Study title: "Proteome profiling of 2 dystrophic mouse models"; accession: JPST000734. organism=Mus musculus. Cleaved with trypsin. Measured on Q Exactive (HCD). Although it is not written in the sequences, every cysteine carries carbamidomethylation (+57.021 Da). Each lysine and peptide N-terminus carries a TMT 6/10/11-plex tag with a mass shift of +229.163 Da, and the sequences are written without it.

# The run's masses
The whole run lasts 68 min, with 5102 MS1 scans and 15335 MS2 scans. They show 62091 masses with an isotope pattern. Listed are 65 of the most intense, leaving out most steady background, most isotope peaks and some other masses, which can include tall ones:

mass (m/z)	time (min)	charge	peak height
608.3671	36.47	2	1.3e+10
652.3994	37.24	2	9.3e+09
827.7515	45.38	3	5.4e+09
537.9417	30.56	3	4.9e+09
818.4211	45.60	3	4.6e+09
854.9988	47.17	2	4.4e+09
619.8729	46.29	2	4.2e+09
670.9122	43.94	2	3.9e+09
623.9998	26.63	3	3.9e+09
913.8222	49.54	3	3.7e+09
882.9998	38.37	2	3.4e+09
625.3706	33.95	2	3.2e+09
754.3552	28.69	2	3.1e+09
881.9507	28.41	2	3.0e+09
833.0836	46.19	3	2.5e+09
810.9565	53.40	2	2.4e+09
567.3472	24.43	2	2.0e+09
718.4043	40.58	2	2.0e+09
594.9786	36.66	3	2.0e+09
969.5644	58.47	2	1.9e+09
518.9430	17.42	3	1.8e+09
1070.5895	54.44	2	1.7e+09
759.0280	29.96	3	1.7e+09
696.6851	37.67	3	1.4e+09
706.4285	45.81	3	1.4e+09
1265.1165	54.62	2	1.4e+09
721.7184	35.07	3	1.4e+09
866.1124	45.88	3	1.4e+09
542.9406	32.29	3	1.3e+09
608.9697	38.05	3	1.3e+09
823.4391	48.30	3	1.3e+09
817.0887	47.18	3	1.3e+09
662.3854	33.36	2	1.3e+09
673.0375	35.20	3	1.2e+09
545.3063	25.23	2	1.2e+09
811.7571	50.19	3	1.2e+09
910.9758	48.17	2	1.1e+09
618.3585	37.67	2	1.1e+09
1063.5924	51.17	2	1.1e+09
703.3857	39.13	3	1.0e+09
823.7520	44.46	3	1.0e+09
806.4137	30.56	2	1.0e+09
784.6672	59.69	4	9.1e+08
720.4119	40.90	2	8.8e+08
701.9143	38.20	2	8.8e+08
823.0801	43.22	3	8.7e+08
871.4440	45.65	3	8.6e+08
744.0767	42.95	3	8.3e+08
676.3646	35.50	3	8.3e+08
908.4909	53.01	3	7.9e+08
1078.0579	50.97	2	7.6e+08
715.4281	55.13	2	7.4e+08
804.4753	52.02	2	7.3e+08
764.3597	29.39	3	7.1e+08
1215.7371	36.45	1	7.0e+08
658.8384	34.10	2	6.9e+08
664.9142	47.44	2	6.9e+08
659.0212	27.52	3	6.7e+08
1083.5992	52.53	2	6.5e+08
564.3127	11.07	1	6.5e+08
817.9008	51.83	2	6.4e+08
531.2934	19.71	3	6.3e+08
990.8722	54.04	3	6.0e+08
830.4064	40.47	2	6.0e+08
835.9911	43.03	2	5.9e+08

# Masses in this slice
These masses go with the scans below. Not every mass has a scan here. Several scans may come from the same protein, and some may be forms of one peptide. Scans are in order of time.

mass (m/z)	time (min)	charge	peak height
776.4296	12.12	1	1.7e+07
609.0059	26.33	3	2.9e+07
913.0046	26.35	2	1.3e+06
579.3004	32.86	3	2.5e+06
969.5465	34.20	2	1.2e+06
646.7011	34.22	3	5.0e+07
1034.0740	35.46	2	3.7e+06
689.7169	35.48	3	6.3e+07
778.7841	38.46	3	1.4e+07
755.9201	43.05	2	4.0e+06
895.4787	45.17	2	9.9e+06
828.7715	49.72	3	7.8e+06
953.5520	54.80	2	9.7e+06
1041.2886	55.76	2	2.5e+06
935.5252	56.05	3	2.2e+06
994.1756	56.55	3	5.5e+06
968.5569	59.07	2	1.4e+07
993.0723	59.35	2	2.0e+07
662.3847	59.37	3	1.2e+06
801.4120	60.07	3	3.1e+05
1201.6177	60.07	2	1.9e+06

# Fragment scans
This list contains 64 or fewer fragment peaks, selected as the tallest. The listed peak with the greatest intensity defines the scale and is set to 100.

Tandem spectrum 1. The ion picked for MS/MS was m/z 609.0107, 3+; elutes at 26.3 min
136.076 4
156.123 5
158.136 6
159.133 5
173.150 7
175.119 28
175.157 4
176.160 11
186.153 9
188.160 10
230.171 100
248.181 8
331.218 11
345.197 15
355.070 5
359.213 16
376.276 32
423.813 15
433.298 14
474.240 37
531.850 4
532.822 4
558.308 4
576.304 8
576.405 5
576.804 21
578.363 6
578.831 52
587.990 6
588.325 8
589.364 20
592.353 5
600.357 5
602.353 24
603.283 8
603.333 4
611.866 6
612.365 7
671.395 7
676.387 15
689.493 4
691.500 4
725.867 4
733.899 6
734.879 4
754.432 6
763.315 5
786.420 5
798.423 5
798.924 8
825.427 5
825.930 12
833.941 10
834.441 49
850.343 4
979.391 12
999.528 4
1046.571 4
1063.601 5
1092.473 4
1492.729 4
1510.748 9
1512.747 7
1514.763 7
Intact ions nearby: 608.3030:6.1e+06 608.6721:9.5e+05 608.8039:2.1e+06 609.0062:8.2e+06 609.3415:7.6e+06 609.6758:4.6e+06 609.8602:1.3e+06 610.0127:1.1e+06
Peptide call: EDECSELKK (prob. 90%)
Source protein: Myosin-4 (Myh4, Q5SX39) (or a close relative)
Ion assignments: 230.171 [cleaved tag], 331.218 [a1], 359.213 [b1], 376.276 [y1], 423.813 [y3²⁺], 474.240 [b2], 531.850 [y5²⁺], 603.283 [b3], 603.333 [p-NH3³⁺], 611.866 [y6²⁺], 612.365 [y6²⁺+i], 676.387 [y7²⁺], 733.899 [y8²⁺], 763.315 [b4], 850.343 [b5], 979.391 [b6], 1092.473 [b7]

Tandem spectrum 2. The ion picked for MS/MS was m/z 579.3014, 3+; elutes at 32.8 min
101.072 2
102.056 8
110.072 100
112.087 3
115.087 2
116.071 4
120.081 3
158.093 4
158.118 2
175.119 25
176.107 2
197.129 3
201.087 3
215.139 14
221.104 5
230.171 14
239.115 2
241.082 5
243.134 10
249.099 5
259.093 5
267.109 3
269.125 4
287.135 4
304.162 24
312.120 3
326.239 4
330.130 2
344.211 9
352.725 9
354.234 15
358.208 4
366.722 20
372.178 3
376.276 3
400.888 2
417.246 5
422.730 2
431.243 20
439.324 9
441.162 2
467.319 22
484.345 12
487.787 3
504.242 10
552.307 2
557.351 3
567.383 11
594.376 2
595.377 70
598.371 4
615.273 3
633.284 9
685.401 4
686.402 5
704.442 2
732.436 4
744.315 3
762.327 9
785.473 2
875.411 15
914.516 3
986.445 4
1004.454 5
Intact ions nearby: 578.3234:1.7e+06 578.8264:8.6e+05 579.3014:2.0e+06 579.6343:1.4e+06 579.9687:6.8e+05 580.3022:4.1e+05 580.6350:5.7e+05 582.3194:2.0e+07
Peptide call: unknown

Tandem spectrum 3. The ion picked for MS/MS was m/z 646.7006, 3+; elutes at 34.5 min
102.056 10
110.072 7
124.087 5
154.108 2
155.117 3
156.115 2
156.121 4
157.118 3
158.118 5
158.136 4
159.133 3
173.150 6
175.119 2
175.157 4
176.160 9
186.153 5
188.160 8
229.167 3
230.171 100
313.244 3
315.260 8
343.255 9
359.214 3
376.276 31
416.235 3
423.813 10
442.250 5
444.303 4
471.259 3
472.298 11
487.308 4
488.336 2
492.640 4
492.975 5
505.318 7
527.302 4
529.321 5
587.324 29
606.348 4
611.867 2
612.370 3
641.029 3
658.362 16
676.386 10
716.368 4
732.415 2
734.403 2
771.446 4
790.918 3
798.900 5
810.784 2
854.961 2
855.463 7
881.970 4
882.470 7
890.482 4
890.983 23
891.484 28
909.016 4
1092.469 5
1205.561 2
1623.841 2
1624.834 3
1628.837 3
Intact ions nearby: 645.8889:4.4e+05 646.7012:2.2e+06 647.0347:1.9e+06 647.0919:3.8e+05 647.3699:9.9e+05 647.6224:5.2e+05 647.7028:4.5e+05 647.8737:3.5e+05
Against scan 1, this peptide measures about 113.07 Da heavier. Recurring here: scan 1's y1, y3²⁺, y6²⁺ and y7²⁺. Shifted by that mass: scan 1's b2 to 587.324 (b3 here), b3 to 716.368 (b4 here), b6 to 1092.469 (b7 here), b7 to 1205.561 (b8 here).
Peptide call: LEDECSELKK (prob. 99%)
Source protein: Myosin-4 (Myh4, Q5SX39) (or a close relative)
Ion assignments: 102.056 [immonium E], 230.171 [cleaved tag], 315.260 [a1], 343.255 [b1], 376.276 [y1], 423.813 [y3²⁺], 444.303 [a2], 472.298 [b2], 488.336 [y4²⁺], 587.324 [b3], 611.867 [y6²⁺], 641.029 [p-NH3³⁺], 676.386 [y7²⁺], 716.368 [b4], 1092.469 [b7], 1205.561 [b8]

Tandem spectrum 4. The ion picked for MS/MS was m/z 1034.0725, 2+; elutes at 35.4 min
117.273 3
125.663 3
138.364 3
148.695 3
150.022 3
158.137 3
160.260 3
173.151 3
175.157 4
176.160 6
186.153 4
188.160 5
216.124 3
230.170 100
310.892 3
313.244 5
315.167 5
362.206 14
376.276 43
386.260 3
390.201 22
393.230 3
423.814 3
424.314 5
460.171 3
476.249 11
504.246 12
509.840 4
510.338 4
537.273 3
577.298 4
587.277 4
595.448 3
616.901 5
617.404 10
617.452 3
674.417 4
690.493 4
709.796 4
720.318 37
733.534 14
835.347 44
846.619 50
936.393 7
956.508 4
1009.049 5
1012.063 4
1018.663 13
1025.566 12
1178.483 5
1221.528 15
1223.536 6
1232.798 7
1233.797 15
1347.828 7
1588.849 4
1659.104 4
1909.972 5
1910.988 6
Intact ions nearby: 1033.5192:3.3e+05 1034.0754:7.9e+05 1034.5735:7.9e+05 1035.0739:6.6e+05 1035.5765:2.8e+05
Peptide call: CNTDDTIGDLKK (prob. 99%)
Source protein: Ubiquitin-like protein 5 (Ubl5, Q9EPV8)
Ion assignments: 230.170 [cleaved tag], 362.206 [a1], 376.276 [y1], 390.201 [b1], 476.249 [a2], 504.246 [b2], 577.298 [a3], 587.277 [b3-H2O], 616.901 [y7²⁺], 674.417 [y8²⁺], 720.318 [b4], 733.534 [y2], 835.347 [b5], 846.619 [y3], 936.393 [b6], 1018.663 [y5], 1025.566 [p-NH3²⁺], 1221.528 [b9], 1232.798 [y7], 1347.828 [y8]

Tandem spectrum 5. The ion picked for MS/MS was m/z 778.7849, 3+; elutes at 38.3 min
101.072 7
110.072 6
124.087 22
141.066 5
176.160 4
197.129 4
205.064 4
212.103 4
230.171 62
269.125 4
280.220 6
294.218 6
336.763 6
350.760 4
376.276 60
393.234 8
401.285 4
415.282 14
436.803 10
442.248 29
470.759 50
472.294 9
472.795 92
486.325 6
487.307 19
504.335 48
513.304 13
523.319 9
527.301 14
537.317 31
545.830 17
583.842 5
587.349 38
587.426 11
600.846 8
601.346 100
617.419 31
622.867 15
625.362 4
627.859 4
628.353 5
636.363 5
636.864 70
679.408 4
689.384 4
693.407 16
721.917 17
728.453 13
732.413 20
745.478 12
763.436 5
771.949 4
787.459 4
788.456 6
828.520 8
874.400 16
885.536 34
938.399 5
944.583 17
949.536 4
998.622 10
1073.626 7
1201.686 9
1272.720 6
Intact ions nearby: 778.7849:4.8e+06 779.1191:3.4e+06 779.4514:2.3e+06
Peptide call: KIEDEQALGM[+15.9949]QLQK (prob. 99%)
Source protein: Myosin-4 (Myh4, Q5SX39) (or a close relative)
Ion assignments: 101.072 [immonium Q], 205.064 [int GM[+15.9949]], 230.171 [cleaved tag], 294.218 [b1²⁺], 350.760 [b2²⁺], 376.276 [y1], 415.282 [b3²⁺], 472.795 [b4²⁺], 486.325 [y2-H2O], 487.307 [y2-NH3], 504.335 [y2], 537.317 [b5²⁺], 587.426 [b1], 601.346 [b6²⁺], 617.419 [y3], 627.859 [b7-H2O²⁺], 628.353 [b7-NH3²⁺], 636.864 [b7²⁺], 693.407 [b8²⁺], 721.917 [b9²⁺], 728.453 [y4-NH3], 745.478 [y4], 828.520 [y5-CH4SO], 885.536 [y6-CH4SO], 944.583 [b4], 949.536 [y6], 998.622 [y7-CH4SO], 1073.626 [b5], 1201.686 [b6], 1272.720 [b7]

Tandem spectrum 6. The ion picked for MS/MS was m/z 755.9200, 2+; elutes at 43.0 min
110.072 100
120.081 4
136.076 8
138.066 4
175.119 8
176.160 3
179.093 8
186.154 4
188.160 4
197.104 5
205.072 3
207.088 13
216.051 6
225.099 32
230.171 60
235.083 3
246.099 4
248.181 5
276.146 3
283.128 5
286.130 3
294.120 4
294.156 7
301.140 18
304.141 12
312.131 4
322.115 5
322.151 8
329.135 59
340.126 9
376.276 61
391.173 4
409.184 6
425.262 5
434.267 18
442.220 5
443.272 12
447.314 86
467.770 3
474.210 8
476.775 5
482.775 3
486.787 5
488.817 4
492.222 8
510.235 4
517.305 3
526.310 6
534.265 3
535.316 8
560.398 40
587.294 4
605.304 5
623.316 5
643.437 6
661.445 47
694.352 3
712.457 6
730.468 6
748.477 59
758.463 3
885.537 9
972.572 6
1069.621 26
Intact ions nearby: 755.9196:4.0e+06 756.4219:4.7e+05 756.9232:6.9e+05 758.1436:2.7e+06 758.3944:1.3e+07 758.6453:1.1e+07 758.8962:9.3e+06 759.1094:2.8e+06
Peptide call: unknown

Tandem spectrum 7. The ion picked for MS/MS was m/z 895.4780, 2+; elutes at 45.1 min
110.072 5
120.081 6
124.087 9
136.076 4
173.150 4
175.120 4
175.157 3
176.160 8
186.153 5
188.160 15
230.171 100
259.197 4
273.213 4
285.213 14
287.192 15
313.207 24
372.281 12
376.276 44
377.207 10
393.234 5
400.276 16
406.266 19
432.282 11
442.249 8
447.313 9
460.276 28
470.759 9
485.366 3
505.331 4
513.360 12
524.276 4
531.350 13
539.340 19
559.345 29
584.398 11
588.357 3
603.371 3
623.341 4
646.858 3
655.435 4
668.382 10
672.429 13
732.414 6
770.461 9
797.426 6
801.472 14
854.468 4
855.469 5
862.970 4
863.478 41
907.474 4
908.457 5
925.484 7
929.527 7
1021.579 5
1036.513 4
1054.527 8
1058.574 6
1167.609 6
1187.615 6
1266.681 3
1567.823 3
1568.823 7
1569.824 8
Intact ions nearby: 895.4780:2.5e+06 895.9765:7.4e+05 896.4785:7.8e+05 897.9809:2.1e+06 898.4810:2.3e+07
Peptide call: M[+15.9949]FVLEQEEYK (prob. 99%)
Source protein: Myosin-4 (Myh4, Q5SX39) (or a close relative)
Ion assignments: 120.081 [immonium F], 136.076 [immonium Y], 230.171 [cleaved tag], 376.276 [y1], 377.207 [b1], 460.276 [b2-CH4SO], 524.276 [b2], 539.340 [y2], 559.345 [b3-CH4SO], 623.341 [b3], 668.382 [y3], 672.429 [b4-CH4SO], 797.426 [y4], 801.472 [b5-CH4SO], 863.478 [p-CH4SO²⁺], 907.474 [y5-H2O], 908.457 [y5-NH3], 925.484 [y5], 929.527 [b6-CH4SO], 1036.513 [y6-H2O], 1054.527 [y6], 1058.574 [b7-CH4SO], 1167.609 [y7], 1187.615 [b8-CH4SO], 1266.681 [y8]

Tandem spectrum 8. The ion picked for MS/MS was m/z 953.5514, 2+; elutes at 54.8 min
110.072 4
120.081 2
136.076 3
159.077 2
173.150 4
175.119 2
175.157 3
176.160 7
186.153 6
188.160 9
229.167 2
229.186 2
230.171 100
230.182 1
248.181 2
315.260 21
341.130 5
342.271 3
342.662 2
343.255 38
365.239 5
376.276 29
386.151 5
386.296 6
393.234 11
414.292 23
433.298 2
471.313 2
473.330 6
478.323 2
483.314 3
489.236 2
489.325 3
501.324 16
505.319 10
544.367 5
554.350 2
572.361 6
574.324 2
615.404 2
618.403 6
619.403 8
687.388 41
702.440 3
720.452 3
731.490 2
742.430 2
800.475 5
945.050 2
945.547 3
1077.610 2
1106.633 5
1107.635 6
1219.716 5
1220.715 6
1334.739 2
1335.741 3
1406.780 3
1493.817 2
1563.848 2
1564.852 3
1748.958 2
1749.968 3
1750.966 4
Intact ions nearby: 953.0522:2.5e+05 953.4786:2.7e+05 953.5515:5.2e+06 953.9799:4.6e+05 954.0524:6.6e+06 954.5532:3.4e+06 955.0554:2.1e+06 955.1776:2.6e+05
Peptide call: LASADIE[-18.0106]TYLLEK (prob. 50%); else LASADIET[-18.0106]YLLEK (prob. 40%)
These differ only in where the modification sits.
Source protein: Myosin-4 (Myh4, Q5SX39) (or a close relative)
Ion assignments (best match): 136.076 [immonium Y], 159.077 [int AS], 230.171 [cleaved tag], 315.260 [a1], 343.255 [b1], 376.276 [y1], 386.296 [a2], 414.292 [b2], 473.330 [a3], 483.314 [b3-H2O], 489.236 [int IE[-18.0106]TY], 501.324 [b3], 505.319 [y2], 544.367 [a4], 554.350 [b4-H2O], 572.361 [b4], 618.403 [y3], 687.388 [b5], 731.490 [y4], 800.475 [b6], 1106.633 [y7], 1107.635 [y7+i], 1219.716 [y8], 1220.715 [y8+i], 1334.739 [y9], 1335.741 [y9+i], 1563.848 [y12], 1564.852 [y12+i]

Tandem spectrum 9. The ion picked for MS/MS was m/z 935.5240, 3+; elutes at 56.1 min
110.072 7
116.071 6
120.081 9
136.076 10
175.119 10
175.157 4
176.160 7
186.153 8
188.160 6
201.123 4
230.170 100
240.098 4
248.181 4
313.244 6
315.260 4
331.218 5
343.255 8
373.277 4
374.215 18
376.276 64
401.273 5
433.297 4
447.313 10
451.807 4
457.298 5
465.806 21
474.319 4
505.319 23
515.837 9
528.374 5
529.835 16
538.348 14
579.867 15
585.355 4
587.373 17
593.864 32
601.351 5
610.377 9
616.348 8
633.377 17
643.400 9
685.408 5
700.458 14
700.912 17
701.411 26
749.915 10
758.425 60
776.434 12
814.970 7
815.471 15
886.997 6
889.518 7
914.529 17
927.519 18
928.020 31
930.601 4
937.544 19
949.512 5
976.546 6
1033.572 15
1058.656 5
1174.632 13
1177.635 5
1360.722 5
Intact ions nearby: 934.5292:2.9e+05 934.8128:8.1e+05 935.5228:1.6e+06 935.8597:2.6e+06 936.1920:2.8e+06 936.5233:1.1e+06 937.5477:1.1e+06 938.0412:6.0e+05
Peptide call: TKLEQQVDDLE[+14.0157]GSLE[+14.0157]QEK (prob. 90%)
Source protein: Myosin-4 (Myh4, Q5SX39) (or a close relative)
Ion assignments: 201.123 [int SL], 230.170 [cleaved tag], 331.218 [b1], 376.276 [y1], 465.806 [b4²⁺], 505.319 [y2], 529.835 [b5²⁺], 585.355 [b6-NH3²⁺], 593.864 [b6²⁺], 616.348 [y3-NH3], 633.377 [y3], 643.400 [b7²⁺], 700.912 [b8²⁺], 701.411 [b8²⁺+i], 749.915 [b9-NH3²⁺], 758.425 [b9²⁺], 776.434 [y4], 814.970 [b10²⁺], 889.518 [y5], 930.601 [b4], 949.512 [b13-H2O²⁺], 976.546 [y6], 1033.572 [y7], 1058.656 [b5]

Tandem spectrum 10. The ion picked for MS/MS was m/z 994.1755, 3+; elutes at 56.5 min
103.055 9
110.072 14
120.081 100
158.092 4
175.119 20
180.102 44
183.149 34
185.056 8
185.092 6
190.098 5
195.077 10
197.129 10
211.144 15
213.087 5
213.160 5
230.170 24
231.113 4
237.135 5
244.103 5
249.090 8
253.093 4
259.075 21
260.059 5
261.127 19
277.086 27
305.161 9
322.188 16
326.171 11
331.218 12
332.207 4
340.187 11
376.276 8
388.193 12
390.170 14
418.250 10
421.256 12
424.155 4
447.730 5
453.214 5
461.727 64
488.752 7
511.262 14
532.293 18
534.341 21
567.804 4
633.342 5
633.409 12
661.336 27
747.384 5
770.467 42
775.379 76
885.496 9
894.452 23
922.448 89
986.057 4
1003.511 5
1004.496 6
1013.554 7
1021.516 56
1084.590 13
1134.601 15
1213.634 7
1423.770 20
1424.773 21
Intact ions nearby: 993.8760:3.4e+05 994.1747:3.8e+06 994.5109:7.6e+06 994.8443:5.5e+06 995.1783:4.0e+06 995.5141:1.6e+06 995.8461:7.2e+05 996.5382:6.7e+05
Peptide call: TSNENFVLM[+15.9949]EFPIEAQDHVLVFR (prob. 99%)
Source protein: Platelet endothelial cell adhesion molecule (Pecam1, Q08481)
Ion assignments: 110.072 [immonium H], 120.081 [immonium F], 158.092 [y1-NH3], 175.119 [y1], 183.149 [int PI-CO], 211.144 [int PI], 213.160 [int VL], 230.170 [cleaved tag], 237.135 [int HV], 249.090 [int M[+15.9949]E-CO], 253.093 [int DH], 259.075 [int M[+15.9949]E-H2O], 261.127 [int LM[+15.9949]], 277.086 [int M[+15.9949]E], 305.161 [y2-NH3], 322.188 [y2], 331.218 [b1], 340.187 [int PIE], 390.170 [int LM[+15.9949]E], 418.250 [b2], 421.256 [y3], 424.155 [int M[+15.9949]EF], 532.293 [b3], 534.341 [y4], 633.342 [a4], 633.409 [y5], 661.336 [b4], 747.384 [a5], 770.467 [y6], 775.379 [b5], 885.496 [y7], 894.452 [a6], 922.448 [b6], 1003.511 [b7-H2O], 1004.496 [b7-NH3], 1013.554 [y8], 1021.516 [b7], 1084.590 [y9], 1134.601 [b8], 1213.634 [y10], 1423.770 [y12], 1424.773 [y12+i]

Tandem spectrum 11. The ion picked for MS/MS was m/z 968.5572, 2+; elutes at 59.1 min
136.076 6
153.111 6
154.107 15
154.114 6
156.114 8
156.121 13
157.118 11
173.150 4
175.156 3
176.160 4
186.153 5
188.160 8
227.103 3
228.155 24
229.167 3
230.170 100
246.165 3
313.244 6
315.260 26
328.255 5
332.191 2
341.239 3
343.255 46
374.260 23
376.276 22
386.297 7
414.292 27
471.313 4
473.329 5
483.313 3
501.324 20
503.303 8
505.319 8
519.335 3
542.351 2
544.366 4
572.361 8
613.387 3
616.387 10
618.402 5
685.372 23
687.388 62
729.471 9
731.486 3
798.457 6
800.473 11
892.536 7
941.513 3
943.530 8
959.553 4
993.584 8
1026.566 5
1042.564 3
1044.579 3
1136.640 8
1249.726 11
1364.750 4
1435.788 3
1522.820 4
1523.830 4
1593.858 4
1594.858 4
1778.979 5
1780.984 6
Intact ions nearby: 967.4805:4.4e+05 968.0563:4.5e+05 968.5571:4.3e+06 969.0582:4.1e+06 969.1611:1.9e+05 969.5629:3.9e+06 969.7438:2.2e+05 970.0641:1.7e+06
Peptide call: LASADIE[+14.0157]TYLPE[+14.0157]K (prob. 90%)
Source protein: a variant or close relative of Myosin-4 (Myh4, Q5SX39)
Ion assignments: 136.076 [immonium Y], 230.170 [cleaved tag], 315.260 [a1], 343.255 [b1], 376.276 [y1], 386.297 [a2], 414.292 [b2], 473.329 [a3], 483.313 [b3-H2O], 501.324 [b3], 519.335 [y2], 544.366 [a4], 572.361 [b4], 616.387 [y3], 687.388 [b5], 729.471 [y4], 800.473 [b6], 892.536 [y5], 943.530 [b7], 959.553 [p-H2O²⁺], 993.584 [y6], 1026.566 [b8-H2O], 1044.579 [b8], 1136.640 [y7], 1249.726 [y8], 1364.750 [y9], 1435.788 [y10], 1522.820 [y11], 1523.830 [y11+i], 1593.858 [y12], 1594.858 [y12+i]

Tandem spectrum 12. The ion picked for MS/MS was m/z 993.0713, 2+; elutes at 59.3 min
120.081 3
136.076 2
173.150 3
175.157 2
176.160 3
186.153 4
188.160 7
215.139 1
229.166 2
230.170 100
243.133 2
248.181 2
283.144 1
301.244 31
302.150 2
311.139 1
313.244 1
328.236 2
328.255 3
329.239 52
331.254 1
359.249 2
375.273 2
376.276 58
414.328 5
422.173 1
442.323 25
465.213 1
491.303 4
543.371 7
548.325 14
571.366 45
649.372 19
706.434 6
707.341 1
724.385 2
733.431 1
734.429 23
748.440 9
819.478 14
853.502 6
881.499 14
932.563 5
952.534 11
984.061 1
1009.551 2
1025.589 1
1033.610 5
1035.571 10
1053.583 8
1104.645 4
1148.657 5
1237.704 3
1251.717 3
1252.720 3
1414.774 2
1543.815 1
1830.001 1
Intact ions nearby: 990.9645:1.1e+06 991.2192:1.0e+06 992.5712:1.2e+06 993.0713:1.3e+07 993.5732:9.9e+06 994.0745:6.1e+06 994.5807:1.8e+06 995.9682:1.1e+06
Peptide call: VIQ[+0.9840]YFATIAVTGDK (prob. 99%)
Source protein: Myosin-4 (Myh4, Q5SX39) (or a close relative)
Ion assignments: 120.081 [immonium F], 136.076 [immonium Y], 215.139 [int TI], 230.170 [cleaved tag], 243.133 [int IQ[+0.9840]], 283.144 [int YF-CO], 301.244 [a1], 311.139 [int YF], 329.239 [b1], 359.249 [y1-NH3], 376.276 [y1], 414.328 [a2], 442.323 [b2], 491.303 [y2], 543.371 [a3], 548.325 [y3], 571.366 [b3], 649.372 [y4], 706.434 [a4], 734.429 [b4], 748.440 [y5], 819.478 [y6], 853.502 [a5], 881.499 [b5], 932.563 [y7], 952.534 [b6], 984.061 [p-H2O²⁺], 1025.589 [a7], 1033.610 [y8], 1035.571 [b7-H2O], 1053.583 [b7], 1104.645 [y9], 1148.657 [b8-H2O], 1237.704 [b9], 1251.717 [y10], 1252.720 [y10+i], 1414.774 [y11], 1543.815 [y12]

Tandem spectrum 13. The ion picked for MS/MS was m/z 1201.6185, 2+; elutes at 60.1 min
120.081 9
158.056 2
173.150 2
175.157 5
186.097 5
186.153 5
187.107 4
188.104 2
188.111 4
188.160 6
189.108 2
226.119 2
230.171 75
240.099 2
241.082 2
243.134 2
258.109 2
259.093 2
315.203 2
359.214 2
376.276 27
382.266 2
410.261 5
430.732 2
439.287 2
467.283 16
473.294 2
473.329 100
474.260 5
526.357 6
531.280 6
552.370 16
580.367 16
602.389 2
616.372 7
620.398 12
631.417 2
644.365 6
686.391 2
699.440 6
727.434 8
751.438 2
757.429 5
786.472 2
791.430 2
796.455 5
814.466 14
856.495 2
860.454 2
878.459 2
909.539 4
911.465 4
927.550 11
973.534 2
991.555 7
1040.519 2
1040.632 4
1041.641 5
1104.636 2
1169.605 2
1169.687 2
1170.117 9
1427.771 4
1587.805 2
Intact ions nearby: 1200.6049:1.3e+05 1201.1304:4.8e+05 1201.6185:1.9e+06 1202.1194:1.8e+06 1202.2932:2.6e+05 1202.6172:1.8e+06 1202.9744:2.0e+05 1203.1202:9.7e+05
Peptide call: PM[+15.9949]GIFSILEEECMFPK (prob. 85%); else P[+15.9949]MGIFSILEEECMFPK (prob. 15%)
These differ only in where the modification sits.
Source protein: Myosin-4 (Myh4, Q5SX39) (or a close relative)
Ion assignments (best match): 120.081 [immonium F], 230.171 [cleaved tag], 376.276 [y1], 410.261 [b2-CH4SO], 467.283 [b3-CH4SO], 473.329 [y2], 474.260 [b2], 531.280 [b3], 580.367 [b4-CH4SO], 602.389 [y3-H2O], 616.372 [a4], 620.398 [y3], 644.365 [b4], 727.434 [b5-CH4SO], 751.438 [y4], 791.430 [b5], 814.466 [b6-CH4SO], 860.454 [b6-H2O], 878.459 [b6], 911.465 [y5], 927.550 [b7-CH4SO], 973.534 [b7-H2O], 991.555 [b7], 1040.519 [y6], 1040.632 [b8-CH4SO], 1041.641 [b8-CH4SO+i], 1104.636 [b8], 1427.771 [b11-CH4SO], 1587.805 [b12-CH4SO]

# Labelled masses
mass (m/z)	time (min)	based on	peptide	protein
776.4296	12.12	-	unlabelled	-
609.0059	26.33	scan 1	EDECSELKK	Myh4 (or a close relative)
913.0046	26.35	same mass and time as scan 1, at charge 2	EDECSELKK	Myh4 (or a close relative)
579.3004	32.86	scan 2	unlabelled	-
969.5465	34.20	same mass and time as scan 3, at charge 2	LEDECSELKK	Myh4 (or a close relative)
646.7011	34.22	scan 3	LEDECSELKK	Myh4 (or a close relative)
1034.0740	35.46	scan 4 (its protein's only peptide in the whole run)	CNTDDTIGDLKK	Ubl5 (rests on one peptide)
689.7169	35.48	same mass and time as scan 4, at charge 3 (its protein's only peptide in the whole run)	CNTDDTIGDLKK	Ubl5 (rests on one peptide)
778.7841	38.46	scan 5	KIEDEQALGM[+15.9949]QLQK	Myh4 (or a close relative)
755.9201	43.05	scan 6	unlabelled	-
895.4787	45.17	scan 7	M[+15.9949]FVLEQEEYK	Myh4 (or a close relative)
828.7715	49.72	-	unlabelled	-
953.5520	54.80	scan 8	LASADIE[-18.0106]TYLLEK (site uncertain)	Myh4 (or a close relative)
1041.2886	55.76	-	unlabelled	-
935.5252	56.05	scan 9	TKLEQQVDDLE[+14.0157]GSLE[+14.0157]QEK	Myh4 (or a close relative)
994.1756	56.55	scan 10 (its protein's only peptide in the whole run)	TSNENFVLM[+15.9949]EFPIEAQDHVLVFR	Pecam1 (rests on one peptide)
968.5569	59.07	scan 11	LASADIE[+14.0157]TYLPE[+14.0157]K	a variant or close relative of Myh4
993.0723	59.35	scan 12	VIQ[+0.9840]YFATIAVTGDK	Myh4 (or a close relative)
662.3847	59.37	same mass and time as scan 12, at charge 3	VIQ[+0.9840]YFATIAVTGDK	Myh4 (or a close relative)
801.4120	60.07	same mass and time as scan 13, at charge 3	PM[+15.9949]GIFSILEEECMFPK (site uncertain)	Myh4 (or a close relative)
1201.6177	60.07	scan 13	PM[+15.9949]GIFSILEEECMFPK (site uncertain)	Myh4 (or a close relative)

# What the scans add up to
- Scans 1, 3, 5, 7, 8, 9, 11, 12 and 13: 9 peptides of Myosin-4 (Myh4, Q5SX39) or of its close relatives.